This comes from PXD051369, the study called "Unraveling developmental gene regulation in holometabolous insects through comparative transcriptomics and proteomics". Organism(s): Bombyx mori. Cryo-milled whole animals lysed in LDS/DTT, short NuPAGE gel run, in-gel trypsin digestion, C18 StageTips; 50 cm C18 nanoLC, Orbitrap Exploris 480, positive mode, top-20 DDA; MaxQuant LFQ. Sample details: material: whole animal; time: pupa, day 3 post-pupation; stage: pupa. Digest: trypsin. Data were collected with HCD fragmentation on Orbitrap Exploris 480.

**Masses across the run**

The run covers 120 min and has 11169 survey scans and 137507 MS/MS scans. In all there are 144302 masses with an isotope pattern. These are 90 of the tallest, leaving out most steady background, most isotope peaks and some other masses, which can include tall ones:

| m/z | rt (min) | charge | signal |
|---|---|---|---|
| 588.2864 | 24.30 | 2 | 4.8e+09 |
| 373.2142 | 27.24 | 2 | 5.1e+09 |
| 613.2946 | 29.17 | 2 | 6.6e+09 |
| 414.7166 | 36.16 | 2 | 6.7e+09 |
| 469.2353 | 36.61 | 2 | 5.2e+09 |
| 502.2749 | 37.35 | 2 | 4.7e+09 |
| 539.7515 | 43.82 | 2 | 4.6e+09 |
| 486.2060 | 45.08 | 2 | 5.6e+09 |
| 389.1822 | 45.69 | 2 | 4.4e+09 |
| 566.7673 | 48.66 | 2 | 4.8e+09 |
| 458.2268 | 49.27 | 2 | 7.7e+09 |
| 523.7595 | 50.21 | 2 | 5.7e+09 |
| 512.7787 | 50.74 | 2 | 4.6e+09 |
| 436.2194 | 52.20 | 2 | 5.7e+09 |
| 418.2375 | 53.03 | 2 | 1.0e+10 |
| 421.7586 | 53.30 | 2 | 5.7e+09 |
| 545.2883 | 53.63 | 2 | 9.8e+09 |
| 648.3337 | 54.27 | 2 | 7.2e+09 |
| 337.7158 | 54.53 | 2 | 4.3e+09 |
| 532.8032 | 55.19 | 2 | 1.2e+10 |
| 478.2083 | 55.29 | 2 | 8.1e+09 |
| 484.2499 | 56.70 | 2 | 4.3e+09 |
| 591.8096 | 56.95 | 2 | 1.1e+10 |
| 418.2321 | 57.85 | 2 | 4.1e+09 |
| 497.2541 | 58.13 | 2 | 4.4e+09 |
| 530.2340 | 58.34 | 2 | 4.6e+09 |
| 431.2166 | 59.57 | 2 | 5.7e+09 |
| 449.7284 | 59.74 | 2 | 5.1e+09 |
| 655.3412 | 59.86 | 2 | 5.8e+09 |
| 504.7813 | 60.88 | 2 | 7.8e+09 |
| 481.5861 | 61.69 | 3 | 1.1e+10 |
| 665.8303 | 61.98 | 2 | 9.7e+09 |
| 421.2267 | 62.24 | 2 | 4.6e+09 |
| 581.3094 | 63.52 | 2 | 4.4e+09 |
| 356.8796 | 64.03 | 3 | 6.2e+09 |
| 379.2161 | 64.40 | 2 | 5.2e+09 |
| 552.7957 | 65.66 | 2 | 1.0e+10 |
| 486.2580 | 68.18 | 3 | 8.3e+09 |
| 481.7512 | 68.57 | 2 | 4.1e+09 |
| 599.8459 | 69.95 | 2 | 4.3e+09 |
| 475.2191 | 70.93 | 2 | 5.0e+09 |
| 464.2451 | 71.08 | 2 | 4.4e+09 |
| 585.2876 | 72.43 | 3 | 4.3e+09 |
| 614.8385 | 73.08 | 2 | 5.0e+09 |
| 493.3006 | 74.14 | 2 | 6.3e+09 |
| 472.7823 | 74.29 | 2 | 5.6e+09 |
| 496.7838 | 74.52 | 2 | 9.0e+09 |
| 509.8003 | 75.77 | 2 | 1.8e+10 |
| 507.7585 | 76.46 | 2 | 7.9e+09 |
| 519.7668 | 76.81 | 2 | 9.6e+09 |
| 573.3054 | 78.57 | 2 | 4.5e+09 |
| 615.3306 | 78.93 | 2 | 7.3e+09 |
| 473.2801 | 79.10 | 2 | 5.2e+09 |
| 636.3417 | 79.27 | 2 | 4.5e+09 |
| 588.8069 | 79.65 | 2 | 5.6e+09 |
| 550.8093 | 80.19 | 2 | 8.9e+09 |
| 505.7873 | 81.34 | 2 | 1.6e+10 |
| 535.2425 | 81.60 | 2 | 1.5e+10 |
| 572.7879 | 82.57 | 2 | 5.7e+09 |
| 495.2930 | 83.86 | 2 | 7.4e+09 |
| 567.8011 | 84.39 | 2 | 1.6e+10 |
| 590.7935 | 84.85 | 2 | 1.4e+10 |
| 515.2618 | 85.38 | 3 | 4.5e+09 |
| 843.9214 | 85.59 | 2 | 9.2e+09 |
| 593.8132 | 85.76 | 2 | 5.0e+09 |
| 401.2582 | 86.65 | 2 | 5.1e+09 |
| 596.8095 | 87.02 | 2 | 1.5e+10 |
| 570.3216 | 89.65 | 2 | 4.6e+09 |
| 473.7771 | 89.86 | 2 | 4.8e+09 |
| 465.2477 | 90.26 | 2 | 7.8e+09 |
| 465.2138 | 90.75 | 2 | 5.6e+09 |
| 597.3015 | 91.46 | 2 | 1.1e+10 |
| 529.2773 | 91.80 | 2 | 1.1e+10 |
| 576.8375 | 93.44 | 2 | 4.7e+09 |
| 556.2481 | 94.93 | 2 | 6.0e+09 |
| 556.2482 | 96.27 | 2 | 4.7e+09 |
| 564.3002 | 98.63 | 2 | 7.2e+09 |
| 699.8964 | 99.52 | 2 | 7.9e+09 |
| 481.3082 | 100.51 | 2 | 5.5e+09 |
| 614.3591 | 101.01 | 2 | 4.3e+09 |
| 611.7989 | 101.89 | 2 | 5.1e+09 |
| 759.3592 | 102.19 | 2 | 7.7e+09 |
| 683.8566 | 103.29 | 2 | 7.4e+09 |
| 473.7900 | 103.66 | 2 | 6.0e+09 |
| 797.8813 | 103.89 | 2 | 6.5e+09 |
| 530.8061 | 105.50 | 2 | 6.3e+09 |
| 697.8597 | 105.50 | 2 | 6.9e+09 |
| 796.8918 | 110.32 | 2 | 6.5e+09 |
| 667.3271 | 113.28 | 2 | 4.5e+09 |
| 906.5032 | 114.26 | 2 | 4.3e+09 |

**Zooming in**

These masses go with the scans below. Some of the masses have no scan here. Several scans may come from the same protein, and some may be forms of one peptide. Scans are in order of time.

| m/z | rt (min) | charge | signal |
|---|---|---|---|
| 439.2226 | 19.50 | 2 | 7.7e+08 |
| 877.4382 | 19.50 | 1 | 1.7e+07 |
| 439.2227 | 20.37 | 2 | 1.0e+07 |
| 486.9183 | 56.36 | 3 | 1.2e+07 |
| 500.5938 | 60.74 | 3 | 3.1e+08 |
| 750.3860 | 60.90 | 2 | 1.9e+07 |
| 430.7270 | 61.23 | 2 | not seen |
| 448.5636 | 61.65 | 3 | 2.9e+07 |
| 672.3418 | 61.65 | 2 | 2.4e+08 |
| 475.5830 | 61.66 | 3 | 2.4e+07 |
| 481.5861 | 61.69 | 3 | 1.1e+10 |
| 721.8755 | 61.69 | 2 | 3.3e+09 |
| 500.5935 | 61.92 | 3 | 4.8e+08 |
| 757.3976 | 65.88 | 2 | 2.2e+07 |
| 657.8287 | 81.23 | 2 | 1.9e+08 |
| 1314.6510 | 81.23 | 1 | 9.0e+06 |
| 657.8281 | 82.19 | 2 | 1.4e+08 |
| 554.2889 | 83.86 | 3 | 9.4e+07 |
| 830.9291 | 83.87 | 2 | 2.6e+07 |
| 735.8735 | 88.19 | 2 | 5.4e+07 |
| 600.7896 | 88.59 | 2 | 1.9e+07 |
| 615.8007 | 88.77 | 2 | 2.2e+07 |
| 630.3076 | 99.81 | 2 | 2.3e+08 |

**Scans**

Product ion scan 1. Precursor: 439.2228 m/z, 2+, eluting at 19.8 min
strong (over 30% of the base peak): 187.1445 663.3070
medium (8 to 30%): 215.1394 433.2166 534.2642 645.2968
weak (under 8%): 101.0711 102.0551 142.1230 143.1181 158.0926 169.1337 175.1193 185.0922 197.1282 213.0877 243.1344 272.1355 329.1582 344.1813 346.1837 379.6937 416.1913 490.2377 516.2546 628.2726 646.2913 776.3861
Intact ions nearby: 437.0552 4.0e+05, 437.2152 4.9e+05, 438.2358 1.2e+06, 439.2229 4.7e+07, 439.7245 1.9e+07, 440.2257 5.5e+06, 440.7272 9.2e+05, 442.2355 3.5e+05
Ions assigned: 102.0551 imm(E), 158.0926 y_1-NH3+, 175.1193 y_1+, 187.1445 a_2+, 197.1282 b_2-H2O+, 215.1394 b_2+, 243.1344 internal-LE, 272.1355 y_2-NH3+, 329.1582 y_3-NH3+, 344.1813 b_3+, 346.1837 y_3+, 379.6937 y_7-H2O++, 416.1913 y_4-NH3+, 433.2166 y_4+, 516.2546 y_5-H2O+, 534.2642 y_5+, 645.2968 y_6-H2O+, 663.3070 y_6+, 776.3861 y_7+
Peptide call: TLETSGNR - 0.95

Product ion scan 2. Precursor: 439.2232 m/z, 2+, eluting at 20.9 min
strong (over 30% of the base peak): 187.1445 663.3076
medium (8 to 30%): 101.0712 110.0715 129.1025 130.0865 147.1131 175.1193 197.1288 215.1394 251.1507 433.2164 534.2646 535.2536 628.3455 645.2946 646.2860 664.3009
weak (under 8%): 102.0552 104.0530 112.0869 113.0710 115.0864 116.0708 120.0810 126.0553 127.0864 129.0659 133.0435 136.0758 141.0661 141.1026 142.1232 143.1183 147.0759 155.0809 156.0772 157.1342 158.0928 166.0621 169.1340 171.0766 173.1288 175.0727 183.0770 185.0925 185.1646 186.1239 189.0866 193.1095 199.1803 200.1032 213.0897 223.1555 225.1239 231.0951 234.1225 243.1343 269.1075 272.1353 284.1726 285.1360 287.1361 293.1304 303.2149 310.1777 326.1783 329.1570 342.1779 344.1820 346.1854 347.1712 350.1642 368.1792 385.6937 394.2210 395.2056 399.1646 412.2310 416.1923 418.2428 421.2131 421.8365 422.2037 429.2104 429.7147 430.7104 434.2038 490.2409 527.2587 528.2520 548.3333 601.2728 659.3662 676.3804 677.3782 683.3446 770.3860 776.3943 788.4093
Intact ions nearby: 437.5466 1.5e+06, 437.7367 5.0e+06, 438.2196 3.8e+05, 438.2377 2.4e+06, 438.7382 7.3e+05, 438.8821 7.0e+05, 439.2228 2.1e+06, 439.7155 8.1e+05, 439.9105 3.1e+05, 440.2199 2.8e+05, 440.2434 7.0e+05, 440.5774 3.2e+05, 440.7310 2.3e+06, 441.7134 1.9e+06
The same precursor as scan 1. The peaks in common include scan 1's b_2+, b_3+, y_1+, y_3+, y_4+, y_5+, y_6+ and y_7+.
Ions assigned: 102.0552 imm(E), 112.0869 imm(R-NH3), 158.0928 y_1-NH3+, 171.0766 internal-TS-H2O, 175.1193 y_1+, 187.1445 a_2+, 189.0866 internal-TS, 197.1288 b_2-H2O+, 215.1394 b_2+, 225.1239 internal-LE-H2O, 243.1343 internal-LE, 272.1353 y_2-NH3+, 329.1570 y_3-NH3+, 344.1820 b_3+, 346.1854 y_3+, 416.1923 y_4-NH3+, 430.7104 p-NH3++, 433.2164 y_4+, 534.2646 y_5+, 645.2946 y_6-H2O+, 646.2860 y_6-NH3+, 663.3076 y_6+, 776.3943 y_7+
Peptide call: TLETSGNR - 0.95

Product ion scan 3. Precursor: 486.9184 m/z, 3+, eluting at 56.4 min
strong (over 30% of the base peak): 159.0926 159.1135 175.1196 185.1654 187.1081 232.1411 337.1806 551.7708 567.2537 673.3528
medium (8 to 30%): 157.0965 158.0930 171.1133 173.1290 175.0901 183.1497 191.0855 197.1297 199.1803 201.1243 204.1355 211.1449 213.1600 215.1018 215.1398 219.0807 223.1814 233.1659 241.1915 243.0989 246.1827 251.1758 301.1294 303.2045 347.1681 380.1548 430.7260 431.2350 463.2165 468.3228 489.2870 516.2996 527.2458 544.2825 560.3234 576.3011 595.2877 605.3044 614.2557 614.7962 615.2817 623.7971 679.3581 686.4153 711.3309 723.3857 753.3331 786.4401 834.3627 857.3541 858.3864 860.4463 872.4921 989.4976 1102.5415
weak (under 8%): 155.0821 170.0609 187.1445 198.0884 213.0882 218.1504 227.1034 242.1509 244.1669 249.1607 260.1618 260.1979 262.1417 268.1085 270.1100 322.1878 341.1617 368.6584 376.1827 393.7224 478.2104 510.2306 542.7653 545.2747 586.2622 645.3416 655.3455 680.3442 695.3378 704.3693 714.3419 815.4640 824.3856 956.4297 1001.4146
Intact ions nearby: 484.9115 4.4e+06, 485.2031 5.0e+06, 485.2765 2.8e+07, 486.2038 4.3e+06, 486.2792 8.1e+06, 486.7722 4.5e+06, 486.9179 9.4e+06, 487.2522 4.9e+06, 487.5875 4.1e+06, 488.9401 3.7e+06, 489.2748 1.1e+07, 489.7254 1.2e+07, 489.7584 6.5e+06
Ions assigned: 159.0926 imm(W), 185.1654 a_2+, 213.1600 b_2+, 246.1827 y_2+, 303.2045 y_3+, 430.7260 y_7++, 478.2104 internal-YAWG, 489.2870 y_4+, 542.7653 y_9-H2O++, 551.7708 y_9++, 560.3234 y_5+, 595.2877 y_10++, 614.7962 y_11-H2O++, 615.2817 y_11-NH3++, 623.7971 y_11++, 680.3442 y_12++, 723.3857 y_6+, 860.4463 y_7+, 989.4976 y_8+, 1102.5415 y_9+
Peptide call: VIGSP[Oxidation]EHYAWGVK - 0.90

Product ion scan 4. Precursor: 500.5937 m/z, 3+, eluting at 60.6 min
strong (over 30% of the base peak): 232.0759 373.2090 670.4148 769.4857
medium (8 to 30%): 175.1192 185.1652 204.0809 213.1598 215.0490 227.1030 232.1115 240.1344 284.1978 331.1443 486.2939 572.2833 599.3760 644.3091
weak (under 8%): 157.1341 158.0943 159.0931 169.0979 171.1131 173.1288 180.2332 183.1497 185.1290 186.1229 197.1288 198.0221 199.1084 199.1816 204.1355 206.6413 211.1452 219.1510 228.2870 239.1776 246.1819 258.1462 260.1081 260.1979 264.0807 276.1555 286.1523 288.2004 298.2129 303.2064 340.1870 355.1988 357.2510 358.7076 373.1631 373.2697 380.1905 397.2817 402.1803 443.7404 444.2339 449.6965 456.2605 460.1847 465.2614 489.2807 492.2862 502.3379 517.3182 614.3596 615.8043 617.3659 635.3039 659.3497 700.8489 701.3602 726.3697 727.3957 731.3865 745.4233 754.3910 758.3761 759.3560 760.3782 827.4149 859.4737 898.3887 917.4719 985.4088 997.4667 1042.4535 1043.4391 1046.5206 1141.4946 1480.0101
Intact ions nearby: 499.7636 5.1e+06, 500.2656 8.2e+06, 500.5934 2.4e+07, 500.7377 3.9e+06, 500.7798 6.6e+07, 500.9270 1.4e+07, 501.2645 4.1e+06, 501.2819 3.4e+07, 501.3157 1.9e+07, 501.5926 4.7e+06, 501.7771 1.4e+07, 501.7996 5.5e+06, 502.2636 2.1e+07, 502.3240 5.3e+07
Ions assigned: 159.0931 imm(W), 185.1652 a_2+, 213.1598 b_2+, 246.1819 y_2+, 303.2064 y_3+, 380.1905 b_7-H2O++, 489.2807 y_4+, 572.2833 y_9++, 615.8043 y_10++, 635.3039 y_11-H2O++, 644.3091 y_11++, 700.8489 y_12++, 917.4719 y_7+, 1046.5206 y_8+
Peptide call: VIGSPEH[Carbamidomethyl]YAWGVK - 0.35; or something else - 0.65

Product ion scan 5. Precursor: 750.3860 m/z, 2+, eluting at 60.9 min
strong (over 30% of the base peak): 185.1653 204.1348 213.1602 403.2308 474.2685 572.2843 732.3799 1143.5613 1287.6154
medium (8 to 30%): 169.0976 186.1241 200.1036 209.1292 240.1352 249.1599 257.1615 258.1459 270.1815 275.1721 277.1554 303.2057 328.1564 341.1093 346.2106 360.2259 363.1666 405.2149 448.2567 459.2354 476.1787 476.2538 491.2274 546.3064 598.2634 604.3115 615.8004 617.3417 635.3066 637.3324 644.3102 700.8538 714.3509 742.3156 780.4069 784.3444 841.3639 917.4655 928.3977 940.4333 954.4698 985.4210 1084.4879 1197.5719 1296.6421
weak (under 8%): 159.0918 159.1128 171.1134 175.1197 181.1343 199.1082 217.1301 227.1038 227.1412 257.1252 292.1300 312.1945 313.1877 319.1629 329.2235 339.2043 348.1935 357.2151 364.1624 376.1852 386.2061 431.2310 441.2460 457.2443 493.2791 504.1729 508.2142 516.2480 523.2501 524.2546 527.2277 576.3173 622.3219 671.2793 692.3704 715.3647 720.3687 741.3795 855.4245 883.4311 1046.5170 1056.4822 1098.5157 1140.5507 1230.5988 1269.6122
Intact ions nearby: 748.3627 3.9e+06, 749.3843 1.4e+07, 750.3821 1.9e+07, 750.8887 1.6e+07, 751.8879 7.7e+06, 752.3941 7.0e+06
Ions assigned: nothing assigned
Peptide call: no confident match

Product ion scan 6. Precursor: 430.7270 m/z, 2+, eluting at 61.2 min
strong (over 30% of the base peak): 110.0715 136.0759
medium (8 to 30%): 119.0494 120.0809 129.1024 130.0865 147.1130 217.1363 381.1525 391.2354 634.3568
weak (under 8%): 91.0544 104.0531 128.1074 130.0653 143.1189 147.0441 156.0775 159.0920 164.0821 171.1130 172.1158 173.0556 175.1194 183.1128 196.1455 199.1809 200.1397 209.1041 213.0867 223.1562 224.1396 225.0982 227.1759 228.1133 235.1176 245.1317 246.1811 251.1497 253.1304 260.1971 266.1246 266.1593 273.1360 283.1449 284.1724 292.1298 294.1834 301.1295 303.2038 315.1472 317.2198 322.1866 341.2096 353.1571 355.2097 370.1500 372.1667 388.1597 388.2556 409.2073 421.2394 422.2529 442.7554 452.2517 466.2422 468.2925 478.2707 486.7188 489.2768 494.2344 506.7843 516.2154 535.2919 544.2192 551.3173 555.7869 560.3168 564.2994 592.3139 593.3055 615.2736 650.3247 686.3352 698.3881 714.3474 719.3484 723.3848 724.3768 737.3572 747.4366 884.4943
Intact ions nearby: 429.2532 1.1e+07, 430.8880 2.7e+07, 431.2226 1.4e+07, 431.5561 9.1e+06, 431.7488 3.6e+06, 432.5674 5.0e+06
Relative to scan 3, the neutral mass is about 598.29 Da lighter. Shared peaks include scan 3's y_2+, y_3+, y_4+, y_5+ and y_6+.
Ions assigned: 110.0715 imm(H), 129.1024 y_1-H2O+, 130.0865 y_1-NH3+, 136.0759 imm(Y), 147.1130 y_1+, 159.0920 imm(W), 246.1811 y_2+, 273.1360 a_2+, 301.1295 b_2+, 303.2038 y_3+, 315.1472 internal-AWG, 372.1667 b_3+, 489.2768 y_4+, 560.3168 y_5+, 615.2736 b_5+, 714.3474 b_6+, 723.3848 y_6+
Peptide call: HYAWGVK - 0.99

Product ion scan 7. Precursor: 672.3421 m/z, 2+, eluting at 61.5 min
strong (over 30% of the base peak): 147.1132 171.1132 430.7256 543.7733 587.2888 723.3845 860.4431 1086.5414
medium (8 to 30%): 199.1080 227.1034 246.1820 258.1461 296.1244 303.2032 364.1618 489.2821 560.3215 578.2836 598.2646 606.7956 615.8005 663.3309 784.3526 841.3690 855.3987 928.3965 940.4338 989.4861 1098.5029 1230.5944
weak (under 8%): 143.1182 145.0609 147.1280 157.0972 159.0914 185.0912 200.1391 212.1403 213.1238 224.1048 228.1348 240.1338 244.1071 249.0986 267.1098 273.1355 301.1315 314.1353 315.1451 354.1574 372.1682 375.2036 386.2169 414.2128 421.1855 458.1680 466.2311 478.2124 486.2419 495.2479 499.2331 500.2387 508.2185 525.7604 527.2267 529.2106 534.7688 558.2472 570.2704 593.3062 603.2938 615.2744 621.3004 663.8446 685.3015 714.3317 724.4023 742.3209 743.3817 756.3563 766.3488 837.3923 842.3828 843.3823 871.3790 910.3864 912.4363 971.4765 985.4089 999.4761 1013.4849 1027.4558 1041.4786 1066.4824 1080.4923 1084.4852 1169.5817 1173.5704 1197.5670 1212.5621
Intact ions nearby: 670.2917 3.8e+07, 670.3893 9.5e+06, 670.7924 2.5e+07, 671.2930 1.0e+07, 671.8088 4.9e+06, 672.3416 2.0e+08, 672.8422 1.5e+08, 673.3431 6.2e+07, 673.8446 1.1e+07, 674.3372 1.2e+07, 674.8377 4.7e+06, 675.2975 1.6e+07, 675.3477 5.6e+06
Relative to scan 6, this peptide measures about 483.23 Da heavier. The peaks in common include scan 6's y_1+, y_2+, y_3+, y_4+, y_5+ and y_6+. Moved by the same mass: scan 6's b_3+ to 855.3987 (b_8+ here), b_5+ to 1098.5029 (b_10+ here), b_6+ to 1197.5670 (b_11+ here).
Ions assigned: 143.1182 a_2+, 145.0609 internal-GS, 147.1132 y_1+, 157.0972 internal-GV, 159.0914 imm(W), 171.1132 b_2+, 185.0912 internal-SP, 199.1080 internal-PE-CO, 227.1034 internal-PE, 240.1338 b_3-H2O+, 244.1071 internal-WG, 246.1820 y_2+, 249.0986 internal-EH-H2O, 258.1461 b_3+, 267.1098 internal-EH, 273.1355 internal-HY-CO, 296.1244 internal-SPE-H2O, 301.1315 internal-HY, 303.2032 y_3+, 314.1353 internal-SPE, 315.1451 internal-AWG, 364.1618 internal-PEH, 372.1682 internal-HYA, 414.2128 internal-AWGV, 421.1855 internal-YAW, 430.7256 y_7++, 466.2311 b_5-H2O+, 478.2124 internal-YAWG, 486.2419 y_8-H2O++, 489.2821 y_4+, 495.2479 y_8++, 527.2267 internal-PEHY, 534.7688 y_9-H2O++, 543.7733 y_9++, 558.2472 internal-HYAW, 560.3215 y_5+, 578.2836 y_10-H2O++, 587.2888 y_10++, 593.3062 a_6+, 598.2646 internal-PEHYA, 603.2938 b_6-H2O+, 606.7956 y_11-H2O++, 615.8005 y_11++, 621.3004 b_6+, 663.3309 p-H2O++, 723.3845 y_6+, 766.3488 b_7-H2O+, 837.3923 b_8-H2O+, 855.3987 b_8+, 860.4431 y_7+, 971.4765 y_8-H2O+, 989.4861 y_8+, 1013.4849 a_9+, 1041.4786 b_9+, 1080.4923 b_10-H2O+, 1086.5414 y_9+, 1098.5029 b_10+, 1169.5817 a_11+, 1173.5704 y_10+, 1197.5670 b_11+, 1230.5944 y_11+
Peptide call: IGSPEHYAWGVK - 0.99

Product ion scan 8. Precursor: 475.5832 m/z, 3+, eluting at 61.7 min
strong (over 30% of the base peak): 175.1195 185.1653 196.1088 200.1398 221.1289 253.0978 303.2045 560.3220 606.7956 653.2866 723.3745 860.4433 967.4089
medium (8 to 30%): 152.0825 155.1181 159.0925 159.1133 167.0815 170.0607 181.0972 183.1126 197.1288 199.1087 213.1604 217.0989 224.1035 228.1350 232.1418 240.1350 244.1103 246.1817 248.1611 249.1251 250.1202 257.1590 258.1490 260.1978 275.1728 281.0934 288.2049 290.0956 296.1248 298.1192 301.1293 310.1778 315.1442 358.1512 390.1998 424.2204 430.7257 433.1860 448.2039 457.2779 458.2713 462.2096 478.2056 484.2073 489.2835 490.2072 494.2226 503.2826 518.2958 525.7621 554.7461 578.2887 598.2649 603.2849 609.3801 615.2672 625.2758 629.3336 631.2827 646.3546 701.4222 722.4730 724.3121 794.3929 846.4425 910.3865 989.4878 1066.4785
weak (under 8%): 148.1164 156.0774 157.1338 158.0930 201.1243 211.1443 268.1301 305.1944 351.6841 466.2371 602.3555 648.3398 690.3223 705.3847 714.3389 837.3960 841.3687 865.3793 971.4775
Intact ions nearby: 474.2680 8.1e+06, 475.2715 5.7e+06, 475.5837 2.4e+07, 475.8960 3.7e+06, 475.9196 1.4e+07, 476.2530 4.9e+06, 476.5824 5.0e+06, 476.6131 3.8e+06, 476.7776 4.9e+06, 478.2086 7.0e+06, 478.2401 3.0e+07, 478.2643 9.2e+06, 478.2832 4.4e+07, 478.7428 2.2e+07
Compared with scan 3, the neutral mass is about 34.01 Da lighter. Recurring here: scan 3's b_2+, y_2+, y_3+, y_4+, y_5+, y_7+, y_7++ and y_8+. Moved by the same mass, divided by the ion's charge: scan 3's y_10++ to 578.2887, y_11++ to 606.7956.
Ions assigned: 159.0925 imm(W), 185.1653 a_2+, 213.1604 b_2+, 224.1035 internal-GS[Dehydrated]P, 240.1350 internal-IGS[Dehydrated], 246.1817 y_2+, 296.1248 internal-S[Dehydrated]PE, 303.2045 y_3+, 315.1442 internal-AWG, 351.6841 b_7++, 430.7257 y_7++, 433.1860 internal-S[Dehydrated]PEH, 489.2835 y_4+, 560.3220 y_5+, 578.2887 y_10++, 598.2649 internal-PEHYA, 606.7956 y_11++, 860.4433 y_7+, 971.4775 y_8-H2O+, 989.4878 y_8+
Peptide call: VIGS[Dehydrated]PEHYAWGVK - 0.75; or VIGSPE[Dehydrated]HYAWGVK - 0.10; or something else - 0.15

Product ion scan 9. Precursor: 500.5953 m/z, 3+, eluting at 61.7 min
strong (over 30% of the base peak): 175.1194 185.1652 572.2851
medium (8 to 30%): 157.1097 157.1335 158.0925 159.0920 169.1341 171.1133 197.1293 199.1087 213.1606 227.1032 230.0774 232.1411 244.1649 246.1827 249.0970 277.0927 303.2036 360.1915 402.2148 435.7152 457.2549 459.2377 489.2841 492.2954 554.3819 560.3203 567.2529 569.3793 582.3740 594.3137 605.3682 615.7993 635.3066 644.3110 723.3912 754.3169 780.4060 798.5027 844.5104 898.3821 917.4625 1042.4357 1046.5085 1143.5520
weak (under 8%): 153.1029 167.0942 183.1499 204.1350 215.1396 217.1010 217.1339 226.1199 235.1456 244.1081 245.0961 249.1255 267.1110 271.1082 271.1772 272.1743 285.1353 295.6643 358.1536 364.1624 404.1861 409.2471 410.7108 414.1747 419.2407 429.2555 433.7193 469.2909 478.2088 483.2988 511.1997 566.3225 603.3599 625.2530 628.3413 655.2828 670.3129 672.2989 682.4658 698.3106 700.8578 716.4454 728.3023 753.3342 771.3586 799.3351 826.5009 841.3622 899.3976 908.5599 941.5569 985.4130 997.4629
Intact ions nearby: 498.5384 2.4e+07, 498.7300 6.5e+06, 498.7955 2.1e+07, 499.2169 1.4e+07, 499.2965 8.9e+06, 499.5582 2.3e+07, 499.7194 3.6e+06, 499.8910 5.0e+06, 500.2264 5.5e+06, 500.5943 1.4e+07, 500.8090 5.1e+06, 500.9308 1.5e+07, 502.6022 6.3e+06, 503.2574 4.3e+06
Against scan 3, this peptide measures about 41.03 Da heavier. Recurring here: scan 3's b_2+, y_2+, y_3+, y_4+, y_5+ and y_6+. Moved by the same mass, divided by the ion's charge: scan 3's y_9+ to 1143.5520, y_9++ to 572.2851, y_10++ to 615.7993, y_11++ to 644.3110, y_12++ to 700.8578.
Ions assigned: 159.0920 imm(W), 185.1652 a_2+, 213.1606 b_2+, 246.1827 y_2+, 303.2036 y_3+, 459.2377 y_7++, 478.2088 internal-YAWG, 489.2841 y_4+, 560.3203 y_5+, 572.2851 y_9++, 615.7993 y_10++, 635.3066 y_11-H2O++, 644.3110 y_11++, 655.2828 internal-PEH[Carbamidomethyl]YA, 700.8578 y_12++, 723.3912 y_6+, 841.3622 internal-PEH[Carbamidomethyl]YAW, 917.4625 y_7+, 1046.5085 y_8+, 1143.5520 y_9+
Peptide call: VIGSPEH[Carbamidomethyl]YAWGVK - 0.70; or something else - 0.30

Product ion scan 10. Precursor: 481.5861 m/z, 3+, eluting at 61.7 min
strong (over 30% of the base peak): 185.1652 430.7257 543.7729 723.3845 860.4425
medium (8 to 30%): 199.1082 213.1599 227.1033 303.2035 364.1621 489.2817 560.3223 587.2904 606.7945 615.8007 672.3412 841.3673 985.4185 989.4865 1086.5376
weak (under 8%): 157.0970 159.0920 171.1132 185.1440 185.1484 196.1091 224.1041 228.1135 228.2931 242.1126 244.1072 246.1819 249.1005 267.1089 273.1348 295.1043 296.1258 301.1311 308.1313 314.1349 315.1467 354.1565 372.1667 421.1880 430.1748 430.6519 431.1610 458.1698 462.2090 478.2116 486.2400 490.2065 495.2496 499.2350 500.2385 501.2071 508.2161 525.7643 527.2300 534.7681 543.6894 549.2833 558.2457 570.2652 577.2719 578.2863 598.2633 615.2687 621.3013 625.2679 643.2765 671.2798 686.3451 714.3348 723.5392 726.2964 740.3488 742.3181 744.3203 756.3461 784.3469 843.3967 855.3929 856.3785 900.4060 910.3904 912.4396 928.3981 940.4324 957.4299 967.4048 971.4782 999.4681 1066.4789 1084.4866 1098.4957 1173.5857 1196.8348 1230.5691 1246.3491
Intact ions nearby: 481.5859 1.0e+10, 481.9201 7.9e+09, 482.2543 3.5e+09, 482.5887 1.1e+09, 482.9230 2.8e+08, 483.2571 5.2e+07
Against scan 3, the neutral mass is about 16.00 Da lighter. Recurring here: scan 3's y_2+, y_3+, y_4+, y_5+, y_6+, y_7+, y_7++ and y_8+. Shifted by that mass, divided by the ion's charge: that scan's y_9+ to 1086.5376, y_9++ to 543.7729, y_10++ to 587.2904, y_11++ to 615.8007, y_12++ to 672.3412.
Ions assigned: 157.0970 internal-GV, 159.0920 imm(W), 171.1132 internal-IG, 185.1652 a_2+, 199.1082 internal-PE-CO, 213.1599 b_2+, 224.1041 internal-GSP-H2O, 227.1033 internal-PE, 242.1126 internal-GSP, 244.1072 internal-WG, 246.1819 y_2+, 249.1005 internal-EH-H2O, 267.1089 internal-EH, 273.1348 internal-HY-CO, 296.1258 internal-SPE-H2O, 301.1311 internal-HY, 303.2035 y_3+, 314.1349 internal-SPE, 315.1467 internal-AWG, 364.1621 internal-PEH, 372.1667 internal-HYA, 421.1880 internal-YAW, 430.1748 internal-EHY, 430.7257 y_7++, 478.2116 internal-YAWG, 486.2400 y_8-H2O++, 489.2817 y_4+, 495.2496 y_8++, 501.2071 internal-EHYA, 527.2300 internal-PEHY, 534.7681 y_9-H2O++, 543.7729 y_9++, 558.2457 internal-HYAW, 560.3223 y_5+, 578.2863 y_10-H2O++, 587.2904 y_10++, 598.2633 internal-PEHYA, 606.7945 y_11-H2O++, 615.8007 y_11++, 672.3412 y_12++, 723.3845 y_6+, 784.3469 internal-PEHYAW, 860.4425 y_7+, 971.4782 y_8-H2O+, 989.4865 y_8+, 1086.5376 y_9+
Peptide call: VIGSPEHYAWGVK - 0.99

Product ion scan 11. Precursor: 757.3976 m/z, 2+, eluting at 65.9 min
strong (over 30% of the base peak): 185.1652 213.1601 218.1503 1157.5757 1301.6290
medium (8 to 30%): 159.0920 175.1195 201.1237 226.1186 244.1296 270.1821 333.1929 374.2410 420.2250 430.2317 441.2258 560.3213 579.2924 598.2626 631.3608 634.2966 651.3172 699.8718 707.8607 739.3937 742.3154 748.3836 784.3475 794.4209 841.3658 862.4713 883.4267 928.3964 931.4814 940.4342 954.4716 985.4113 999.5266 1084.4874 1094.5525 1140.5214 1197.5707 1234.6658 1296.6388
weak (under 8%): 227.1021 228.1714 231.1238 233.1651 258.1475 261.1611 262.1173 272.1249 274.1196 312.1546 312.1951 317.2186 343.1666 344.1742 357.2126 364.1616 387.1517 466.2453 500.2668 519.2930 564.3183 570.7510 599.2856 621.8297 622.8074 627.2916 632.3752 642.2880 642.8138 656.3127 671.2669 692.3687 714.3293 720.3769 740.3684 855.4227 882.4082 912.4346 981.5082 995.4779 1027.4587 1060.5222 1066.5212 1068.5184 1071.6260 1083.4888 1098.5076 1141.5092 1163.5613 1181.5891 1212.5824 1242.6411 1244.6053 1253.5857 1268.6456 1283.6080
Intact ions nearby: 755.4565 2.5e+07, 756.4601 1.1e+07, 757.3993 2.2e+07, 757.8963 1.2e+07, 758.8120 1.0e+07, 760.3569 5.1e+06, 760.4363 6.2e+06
Compared with scan 10, the neutral mass is about 71.04 Da heavier. Shared peaks include scan 10's b_2+. Moved by the same mass: that scan's y_2+ to 317.2186 (y_3+ here), y_3+ to 374.2410 (y_4+ here), y_4+ to 560.3213 (y_5+ here), y_5+ to 631.3608 (y_6+ here), y_6+ to 794.4209 (y_7+ here).
Ions assigned: 159.0920 imm(W), 185.1652 a_2+, 201.1237 y_2-NH3+, 213.1601 b_2+, 218.1503 y_2+, 227.1021 internal-PE, 228.1714 internal-VK, 258.1475 internal-IGS, 270.1821 b_3+, 317.2186 y_3+, 357.2126 b_4+, 364.1616 internal-PEH, 374.2410 y_4+, 466.2453 y_8++, 560.3213 y_5+, 579.2924 y_10++, 598.2626 internal-PEHYA, 599.2856 b_11++, 622.8074 y_11++, 631.3608 y_6+, 651.3172 y_12++, 692.3687 a_7+, 707.8607 y_13++, 720.3769 b_7+, 748.3836 p-H2O++, 784.3475 internal-PEHYAW, 794.4209 y_7+, 883.4267 b_8+, 931.4814 y_8+, 954.4716 b_9+, 1060.5222 y_9+, 1157.5757 y_10+, 1197.5707 b_11+, 1244.6053 y_11+, 1268.6456 a_12+, 1283.6080 y_12-H2O+, 1296.6388 b_12+, 1301.6290 y_12+
Peptide call: VIGSPEHYAWGVKA - 0.99

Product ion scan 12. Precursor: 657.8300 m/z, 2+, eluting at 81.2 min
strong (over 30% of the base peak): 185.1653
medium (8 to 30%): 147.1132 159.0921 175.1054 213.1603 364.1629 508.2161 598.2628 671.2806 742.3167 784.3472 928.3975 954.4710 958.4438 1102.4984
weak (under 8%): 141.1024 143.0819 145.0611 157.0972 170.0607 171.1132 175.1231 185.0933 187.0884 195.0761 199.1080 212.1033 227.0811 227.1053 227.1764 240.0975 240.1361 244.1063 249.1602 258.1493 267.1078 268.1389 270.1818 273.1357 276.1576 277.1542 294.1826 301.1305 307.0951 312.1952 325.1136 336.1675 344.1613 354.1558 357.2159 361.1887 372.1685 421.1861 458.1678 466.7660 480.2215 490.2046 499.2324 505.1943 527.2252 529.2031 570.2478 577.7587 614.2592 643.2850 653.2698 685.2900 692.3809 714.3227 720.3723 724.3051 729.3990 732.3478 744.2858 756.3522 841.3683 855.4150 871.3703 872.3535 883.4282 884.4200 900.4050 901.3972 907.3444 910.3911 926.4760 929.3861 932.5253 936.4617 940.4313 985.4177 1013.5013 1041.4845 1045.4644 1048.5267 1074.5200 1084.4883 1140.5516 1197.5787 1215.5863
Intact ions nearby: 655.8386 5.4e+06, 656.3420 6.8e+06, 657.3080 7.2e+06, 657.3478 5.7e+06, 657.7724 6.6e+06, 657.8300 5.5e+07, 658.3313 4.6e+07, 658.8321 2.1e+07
Relative to scan 10, the neutral mass is about 128.09 Da lighter. The peaks in common include scan 10's b_2+. Shifted by that mass: that scan's y_4+ to 361.1887 (y_3+ here), y_7+ to 732.3478 (y_6+ here), y_9+ to 958.4438 (y_8+ here).
Ions assigned: 145.0611 internal-GS, 157.0972 y_2-H2O+, 159.0921 imm(W), 171.1132 internal-IG, 175.1054 y_2+, 185.0933 internal-SP, 185.1653 a_2+, 199.1080 internal-PE-CO, 213.1603 b_2+, 227.1053 internal-PE, 244.1063 internal-WG, 267.1078 internal-EH, 270.1818 b_3+, 273.1357 internal-HY-CO, 301.1305 internal-HY, 357.2159 b_4+, 361.1887 y_3+, 364.1629 internal-PEH, 372.1685 internal-HYA, 421.1861 internal-YAW, 527.2252 internal-PEHY, 598.2628 internal-PEHYA, 720.3723 b_7+, 732.3478 y_6+, 784.3472 internal-PEHYAW, 883.4282 b_8+, 926.4760 a_9+, 936.4617 b_9-H2O+, 940.4313 y_8-H2O+, 954.4710 b_9+, 958.4438 y_8+, 1084.4883 y_10-H2O+, 1102.4984 y_10+, 1140.5516 b_10+, 1197.5787 b_11+, 1215.5863 y_11+
Peptide call: VIGSPEHYAWGV - 0.99

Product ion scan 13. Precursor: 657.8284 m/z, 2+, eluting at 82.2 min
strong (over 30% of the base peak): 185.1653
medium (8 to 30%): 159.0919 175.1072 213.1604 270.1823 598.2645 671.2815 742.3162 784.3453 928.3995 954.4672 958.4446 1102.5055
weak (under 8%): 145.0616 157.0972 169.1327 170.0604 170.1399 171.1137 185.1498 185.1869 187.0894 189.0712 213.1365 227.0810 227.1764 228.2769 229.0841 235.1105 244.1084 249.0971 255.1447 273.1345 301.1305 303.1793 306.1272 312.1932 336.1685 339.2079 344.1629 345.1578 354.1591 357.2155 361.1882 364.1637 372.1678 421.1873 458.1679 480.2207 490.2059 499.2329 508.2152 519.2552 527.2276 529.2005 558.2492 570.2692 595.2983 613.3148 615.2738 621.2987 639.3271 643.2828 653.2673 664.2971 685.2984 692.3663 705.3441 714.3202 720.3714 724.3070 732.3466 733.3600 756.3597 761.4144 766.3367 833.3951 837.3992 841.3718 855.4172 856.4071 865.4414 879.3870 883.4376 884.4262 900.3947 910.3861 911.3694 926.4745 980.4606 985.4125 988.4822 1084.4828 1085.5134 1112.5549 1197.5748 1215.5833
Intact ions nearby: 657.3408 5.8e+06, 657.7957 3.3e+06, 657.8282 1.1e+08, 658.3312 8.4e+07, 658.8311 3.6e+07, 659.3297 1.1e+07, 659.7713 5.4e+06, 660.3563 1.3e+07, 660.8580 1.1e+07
Same precursor as scan 12. The peaks in common include scan 12's b_9+, b_11+, y_2+, y_3+, y_6+, y_8+, y_10+ and y_11+.
Ions assigned: 145.0616 internal-GS, 157.0972 y_2-H2O+, 159.0919 imm(W), 171.1137 internal-IG, 175.1072 y_2+, 185.1653 a_2+, 213.1604 b_2+, 235.1105 internal-YA, 244.1084 internal-WG, 270.1823 b_3+, 273.1345 internal-HY-CO, 301.1305 internal-HY, 339.2079 b_4-H2O+, 357.2155 b_4+, 361.1882 y_3+, 364.1637 internal-PEH, 372.1678 internal-HYA, 421.1873 internal-YAW, 527.2276 internal-PEHY, 558.2492 internal-HYAW, 595.2983 y_5+, 598.2645 internal-PEHYA, 720.3714 b_7+, 732.3466 y_6+, 784.3453 internal-PEHYAW, 883.4376 b_8+, 926.4745 a_9+, 954.4672 b_9+, 958.4446 y_8+, 1084.4828 y_10-H2O+, 1102.5055 y_10+, 1197.5748 b_11+, 1215.5833 y_11+
Peptide call: VIGSPEHYAWGV - 0.99

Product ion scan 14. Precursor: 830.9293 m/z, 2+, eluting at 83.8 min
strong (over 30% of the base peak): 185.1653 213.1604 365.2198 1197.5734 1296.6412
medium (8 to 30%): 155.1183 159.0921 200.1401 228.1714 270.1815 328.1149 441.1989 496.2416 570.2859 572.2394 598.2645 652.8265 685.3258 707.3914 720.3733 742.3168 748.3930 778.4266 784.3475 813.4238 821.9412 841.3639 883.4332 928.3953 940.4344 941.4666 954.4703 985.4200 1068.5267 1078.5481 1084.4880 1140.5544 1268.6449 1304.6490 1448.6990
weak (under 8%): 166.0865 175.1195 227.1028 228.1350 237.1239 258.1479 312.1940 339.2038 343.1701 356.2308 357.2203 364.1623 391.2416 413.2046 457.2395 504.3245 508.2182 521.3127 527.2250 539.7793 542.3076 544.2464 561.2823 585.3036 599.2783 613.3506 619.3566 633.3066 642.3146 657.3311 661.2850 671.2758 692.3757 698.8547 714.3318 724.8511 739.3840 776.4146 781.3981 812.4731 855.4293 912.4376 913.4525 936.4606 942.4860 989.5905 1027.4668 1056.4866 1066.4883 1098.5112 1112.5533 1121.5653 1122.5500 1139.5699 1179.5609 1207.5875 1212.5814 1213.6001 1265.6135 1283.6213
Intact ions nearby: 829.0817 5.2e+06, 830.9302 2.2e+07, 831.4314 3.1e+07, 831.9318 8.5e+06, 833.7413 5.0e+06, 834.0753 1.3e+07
Against scan 11, this peptide measures about 147.06 Da heavier. The peaks in common include scan 11's b_2+, b_3+, b_7+, b_8+, b_9+, b_11+ and b_12+. Shifted by that mass: that scan's y_2+ to 365.2198 (y_3+ here), y_4+ to 521.3127 (y_5+ here), y_5+ to 707.3914 (y_6+ here), y_6+ to 778.4266 (y_7+ here), y_8+ to 1078.5481 (y_9+ here).
Ions assigned: 159.0921 imm(W), 166.0865 y_1+, 185.1653 a_2+, 200.1401 internal-KA, 213.1604 b_2+, 227.1028 internal-PE, 228.1714 internal-VK, 237.1239 y_2+, 258.1479 internal-IGS, 270.1815 b_3+, 339.2038 b_4-H2O+, 356.2308 internal-GVKA, 364.1623 internal-PEH, 365.2198 y_3+, 521.3127 y_5+, 527.2250 internal-PEHY, 539.7793 y_9++, 598.2645 internal-PEHYA, 652.8265 y_11++, 692.3757 a_7+, 707.3914 y_6+, 720.3733 b_7+, 724.8511 y_13++, 739.3840 b_14-H2O++, 748.3930 b_14++, 778.4266 y_7+, 781.3981 y_14++, 784.3475 internal-PEHYAW, 883.4332 b_8+, 936.4606 b_9-H2O+, 954.4703 b_9+, 1078.5481 y_9+, 1112.5533 a_10+, 1122.5500 b_10-H2O+, 1140.5544 b_10+, 1179.5609 b_11-H2O+, 1197.5734 b_11+, 1207.5875 y_10+, 1268.6449 a_12+, 1296.6412 b_12+, 1304.6490 y_11+, 1448.6990 y_13+
Peptide call: VIGSPEHYAWGVKAF - 0.99

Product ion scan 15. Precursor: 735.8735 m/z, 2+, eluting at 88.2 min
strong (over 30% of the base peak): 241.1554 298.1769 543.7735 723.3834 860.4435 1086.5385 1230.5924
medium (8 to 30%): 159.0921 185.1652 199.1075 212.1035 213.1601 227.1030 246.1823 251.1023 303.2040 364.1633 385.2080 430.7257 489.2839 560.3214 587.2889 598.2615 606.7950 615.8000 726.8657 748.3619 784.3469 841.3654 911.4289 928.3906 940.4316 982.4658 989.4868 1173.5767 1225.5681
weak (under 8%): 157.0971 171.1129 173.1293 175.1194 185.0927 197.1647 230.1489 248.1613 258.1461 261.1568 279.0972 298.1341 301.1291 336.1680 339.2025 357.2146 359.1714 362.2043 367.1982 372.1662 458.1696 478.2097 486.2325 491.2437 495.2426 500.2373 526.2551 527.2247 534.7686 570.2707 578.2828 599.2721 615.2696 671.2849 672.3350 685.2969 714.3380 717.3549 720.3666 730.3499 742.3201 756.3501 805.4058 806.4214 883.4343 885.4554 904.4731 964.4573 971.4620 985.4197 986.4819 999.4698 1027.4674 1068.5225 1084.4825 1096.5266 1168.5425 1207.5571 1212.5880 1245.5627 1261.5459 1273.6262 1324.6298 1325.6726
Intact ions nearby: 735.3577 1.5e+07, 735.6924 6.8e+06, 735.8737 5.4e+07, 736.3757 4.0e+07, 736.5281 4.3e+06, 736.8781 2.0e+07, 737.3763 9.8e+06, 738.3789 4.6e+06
Relative to scan 10, the neutral mass is about 28.00 Da heavier. The peaks in common include that scan's y_7+, y_7++, y_8+, y_8++, y_9+, y_9++, y_10++ and y_11++. Moved by the same mass: scan 10's b_2+ to 241.1554.
Ions assigned: 157.0971 internal-GV, 159.0921 imm(W), 171.1129 internal-IG, 185.0927 internal-SP, 199.1075 internal-PE-CO, 213.1601 a_2+, 227.1030 internal-PE, 241.1554 b_2+, 246.1823 y_2+, 258.1461 internal-IGS, 298.1769 b_3+, 301.1291 internal-HY, 303.2040 y_3+, 357.2146 a_4+, 364.1633 internal-PEH, 367.1982 b_4-H2O+, 372.1662 internal-HYA, 385.2080 b_4+, 430.7257 y_7++, 478.2097 internal-YAWG, 489.2839 y_4+, 495.2426 y_8++, 527.2247 internal-PEHY, 534.7686 y_9-H2O++, 543.7735 y_9++, 560.3214 y_5+, 578.2828 y_10-H2O++, 587.2889 y_10++, 598.2615 internal-PEHYA, 606.7950 y_11-H2O++, 615.8000 y_11++, 720.3666 a_7+, 723.3834 y_6+, 726.8657 p-H2O++, 730.3499 b_7-H2O+, 748.3619 b_7+, 784.3469 internal-PEHYAW, 860.4435 y_7+, 883.4343 a_8+, 911.4289 b_8+, 964.4573 b_9-H2O+, 982.4658 b_9+, 989.4868 y_8+, 1068.5225 y_9-H2O+, 1086.5385 y_9+, 1168.5425 b_10+, 1173.5767 y_10+, 1207.5571 b_11-H2O+, 1212.5880 y_11-H2O+, 1225.5681 b_11+, 1230.5924 y_11+, 1324.6298 b_12+, 1325.6726 y_12-H2O+
Peptide call: [Formyl]-VIGSPEHYAWGVK - 0.85; or something else - 0.15

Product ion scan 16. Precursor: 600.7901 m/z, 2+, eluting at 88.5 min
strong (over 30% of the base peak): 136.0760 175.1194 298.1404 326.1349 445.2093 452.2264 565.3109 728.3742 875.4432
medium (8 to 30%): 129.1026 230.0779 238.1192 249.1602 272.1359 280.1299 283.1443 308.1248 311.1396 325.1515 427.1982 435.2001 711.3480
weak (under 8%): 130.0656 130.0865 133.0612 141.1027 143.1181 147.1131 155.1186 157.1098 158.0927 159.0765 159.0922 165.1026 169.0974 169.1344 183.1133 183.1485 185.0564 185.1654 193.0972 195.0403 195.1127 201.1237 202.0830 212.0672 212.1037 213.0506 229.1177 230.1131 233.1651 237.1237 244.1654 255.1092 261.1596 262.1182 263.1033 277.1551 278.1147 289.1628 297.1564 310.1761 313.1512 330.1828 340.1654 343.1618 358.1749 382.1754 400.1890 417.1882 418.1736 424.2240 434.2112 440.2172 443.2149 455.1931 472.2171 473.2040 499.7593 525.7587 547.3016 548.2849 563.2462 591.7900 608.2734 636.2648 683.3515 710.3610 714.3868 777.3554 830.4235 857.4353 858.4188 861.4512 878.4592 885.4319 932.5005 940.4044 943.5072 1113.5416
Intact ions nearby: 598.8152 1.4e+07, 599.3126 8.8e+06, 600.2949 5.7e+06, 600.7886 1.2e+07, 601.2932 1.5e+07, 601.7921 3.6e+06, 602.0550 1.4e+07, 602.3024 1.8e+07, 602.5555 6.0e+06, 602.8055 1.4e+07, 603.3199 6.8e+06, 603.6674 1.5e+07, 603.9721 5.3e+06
Ions assigned: nothing assigned
Peptide call: no peptide assigned

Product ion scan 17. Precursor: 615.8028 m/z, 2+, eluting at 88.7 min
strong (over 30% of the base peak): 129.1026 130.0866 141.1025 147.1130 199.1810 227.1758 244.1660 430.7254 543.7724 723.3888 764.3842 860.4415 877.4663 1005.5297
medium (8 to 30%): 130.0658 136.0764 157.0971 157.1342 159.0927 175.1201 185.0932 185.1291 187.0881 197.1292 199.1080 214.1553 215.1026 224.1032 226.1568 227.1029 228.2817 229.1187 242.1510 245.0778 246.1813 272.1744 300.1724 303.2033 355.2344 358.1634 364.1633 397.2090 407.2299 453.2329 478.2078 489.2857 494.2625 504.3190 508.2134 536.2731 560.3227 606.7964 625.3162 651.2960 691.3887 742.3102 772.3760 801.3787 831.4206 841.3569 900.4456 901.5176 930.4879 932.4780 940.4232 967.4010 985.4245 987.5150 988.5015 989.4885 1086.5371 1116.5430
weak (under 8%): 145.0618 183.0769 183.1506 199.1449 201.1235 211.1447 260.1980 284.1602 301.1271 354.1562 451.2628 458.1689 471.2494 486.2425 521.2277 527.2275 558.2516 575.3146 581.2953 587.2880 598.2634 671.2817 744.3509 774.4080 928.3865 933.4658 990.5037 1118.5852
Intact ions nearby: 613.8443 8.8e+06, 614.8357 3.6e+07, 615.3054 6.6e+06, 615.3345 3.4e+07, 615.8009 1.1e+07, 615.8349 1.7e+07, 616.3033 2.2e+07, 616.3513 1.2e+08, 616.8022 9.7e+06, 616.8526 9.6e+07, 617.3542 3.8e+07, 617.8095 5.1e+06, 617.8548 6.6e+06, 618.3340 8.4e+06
Relative to scan 7, the neutral mass is about 113.08 Da lighter. The peaks in common include scan 7's y_5+, y_6+, y_7+, y_7++, y_8+, y_9+, y_9++ and y_10++. Moved by the same mass: that scan's b_3+ to 145.0618 (b_2+ here), b_6+ to 508.2134 (b_5+ here), b_8+ to 742.3102 (b_7+ here), b_9+ to 928.3865 (b_8+ here), b_10+ to 985.4245 (b_9+ here).
Ions assigned: 129.1026 y_1-H2O+, 130.0866 y_1-NH3+, 136.0764 imm(Y), 145.0618 b_2+, 147.1130 y_1+, 159.0927 imm(W), 224.1032 b_3-H2O+, 246.1813 y_2+, 303.2033 y_3+, 364.1633 internal-PEH, 430.7254 y_7++, 478.2078 internal-YAWG, 486.2425 y_8-H2O++, 489.2857 y_4+, 508.2134 b_5+, 527.2275 internal-PEHY, 543.7724 y_9++, 560.3227 y_5+, 587.2880 y_10++, 598.2634 internal-PEHYA, 606.7964 p-H2O++, 671.2817 b_6+, 723.3888 y_6+, 742.3102 b_7+, 860.4415 y_7+, 928.3865 b_8+, 967.4010 b_9-H2O+, 985.4245 b_9+, 989.4885 y_8+, 1086.5371 y_9+
Peptide call: GSPEHYAWGVK - 0.99

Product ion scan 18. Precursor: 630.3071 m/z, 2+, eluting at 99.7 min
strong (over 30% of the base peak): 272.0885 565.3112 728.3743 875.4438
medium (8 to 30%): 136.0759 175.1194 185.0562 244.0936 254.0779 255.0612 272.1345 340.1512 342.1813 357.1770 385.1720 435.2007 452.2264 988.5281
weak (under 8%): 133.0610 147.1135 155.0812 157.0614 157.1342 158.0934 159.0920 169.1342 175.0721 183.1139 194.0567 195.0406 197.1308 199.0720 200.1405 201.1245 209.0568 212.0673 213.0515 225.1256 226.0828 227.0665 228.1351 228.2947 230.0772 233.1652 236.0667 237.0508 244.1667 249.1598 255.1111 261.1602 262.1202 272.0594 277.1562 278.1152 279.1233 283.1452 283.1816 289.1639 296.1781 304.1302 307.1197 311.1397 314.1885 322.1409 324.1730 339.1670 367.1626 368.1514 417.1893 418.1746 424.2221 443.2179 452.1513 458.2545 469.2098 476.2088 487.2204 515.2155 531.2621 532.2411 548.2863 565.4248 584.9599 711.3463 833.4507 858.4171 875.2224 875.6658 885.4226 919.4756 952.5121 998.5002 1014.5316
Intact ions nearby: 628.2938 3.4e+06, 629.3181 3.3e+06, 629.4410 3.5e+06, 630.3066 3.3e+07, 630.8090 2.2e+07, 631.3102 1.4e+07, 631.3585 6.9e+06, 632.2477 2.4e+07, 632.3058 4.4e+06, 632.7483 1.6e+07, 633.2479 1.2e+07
Ions assigned: 136.0759 imm(Y), 158.0934 y_1-NH3+, 175.1194 y_1+, 200.1405 internal-NL-CO, 228.1351 internal-NL, 233.1652 internal-LF-CO, 244.0936 a_2+, 249.1598 internal-YI-CO, 254.0779 b_2-H2O+, 255.0612 b_2-NH3+, 261.1602 internal-LF, 272.0885 b_2+, 272.1345 y_2-NH3+, 277.1562 internal-YI, 278.1152 internal-YN, 283.1452 internal-FY-CO, 289.1639 y_2+, 311.1397 internal-FY, 357.1770 a_3+, 367.1626 b_3-H2O+, 385.1720 b_3+, 424.2221 internal-LFY, 435.2007 y_3-NH3+, 452.2264 y_3+, 515.2155 b_4-NH3+, 532.2411 b_4+, 548.2863 y_4-NH3+, 565.3112 y_4+, 711.3463 y_5-NH3+, 728.3743 y_5+, 858.4171 y_6-NH3+, 875.4438 y_6+, 988.5281 y_7+
Peptide call: [Acetyl]-DNLFYIYNR - 0.65; or something else - 0.35

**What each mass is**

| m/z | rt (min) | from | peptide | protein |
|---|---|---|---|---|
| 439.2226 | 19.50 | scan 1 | TLETSGNR | 30K protein 2 (E5EVW2) |
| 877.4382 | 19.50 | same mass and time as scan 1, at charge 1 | TLETSGNR | 30K protein 2 (E5EVW2) |
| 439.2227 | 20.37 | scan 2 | TLETSGNR | 30K protein 2 (E5EVW2) |
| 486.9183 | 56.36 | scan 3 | VIGSP[Oxidation]EHYAWGVK | 30K protein 2 (E5EVW2) |
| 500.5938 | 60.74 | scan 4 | VIGSPEH[Carbamidomethyl]YAWGVK (only a guess) | 30K protein 2 (E5EVW2), if the peptide is right |
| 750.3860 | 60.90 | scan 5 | unknown | - |
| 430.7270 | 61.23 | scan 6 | HYAWGVK | 30K protein 2 (E5EVW2) |
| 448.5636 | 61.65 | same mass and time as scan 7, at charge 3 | IGSPEHYAWGVK | 30K protein 2 (E5EVW2) |
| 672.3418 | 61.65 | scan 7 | IGSPEHYAWGVK | 30K protein 2 (E5EVW2) |
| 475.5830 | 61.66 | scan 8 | VIGS[Dehydrated]PEHYAWGVK (site uncertain) | 30K protein 2 (E5EVW2) |
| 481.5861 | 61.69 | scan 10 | VIGSPEHYAWGVK | 30K protein 2 (E5EVW2) |
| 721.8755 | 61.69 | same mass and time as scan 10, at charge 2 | VIGSPEHYAWGVK | 30K protein 2 (E5EVW2) |
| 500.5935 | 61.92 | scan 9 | VIGSPEH[Carbamidomethyl]YAWGVK (uncertain) | 30K protein 2 (E5EVW2), if the peptide is right |
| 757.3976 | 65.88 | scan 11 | VIGSPEHYAWGVKA | 30K protein 2 (E5EVW2) |
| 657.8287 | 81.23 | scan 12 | VIGSPEHYAWGV | 30K protein 2 (E5EVW2) |
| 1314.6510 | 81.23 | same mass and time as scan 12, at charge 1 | VIGSPEHYAWGV | 30K protein 2 (E5EVW2) |
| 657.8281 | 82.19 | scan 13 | VIGSPEHYAWGV | 30K protein 2 (E5EVW2) |
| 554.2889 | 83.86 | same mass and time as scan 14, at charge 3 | VIGSPEHYAWGVKAF | 30K protein 2 (E5EVW2) |
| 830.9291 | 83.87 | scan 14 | VIGSPEHYAWGVKAF | 30K protein 2 (E5EVW2) |
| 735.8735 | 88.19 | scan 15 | [Formyl]-VIGSPEHYAWGVK | 30K protein 2 (E5EVW2) |
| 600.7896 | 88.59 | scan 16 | unknown | - |
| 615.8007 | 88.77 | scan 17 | GSPEHYAWGVK | 30K protein 2 (E5EVW2) |
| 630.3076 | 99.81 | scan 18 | [Acetyl]-DNLFYIYNR (uncertain) | 30K protein 2 (E5EVW2), if the peptide is right |

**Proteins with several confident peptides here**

- Scans 1, 2, 3, 6, 7, 8, 10, 11, 12, 13, 14, 15 and 17: 8 peptides of 30K protein 2 (101735447, E5EVW2). These scans cover residues 226-233 and 242-256 of its 256 residues. Scans 4, 9 and 18 may belong here too.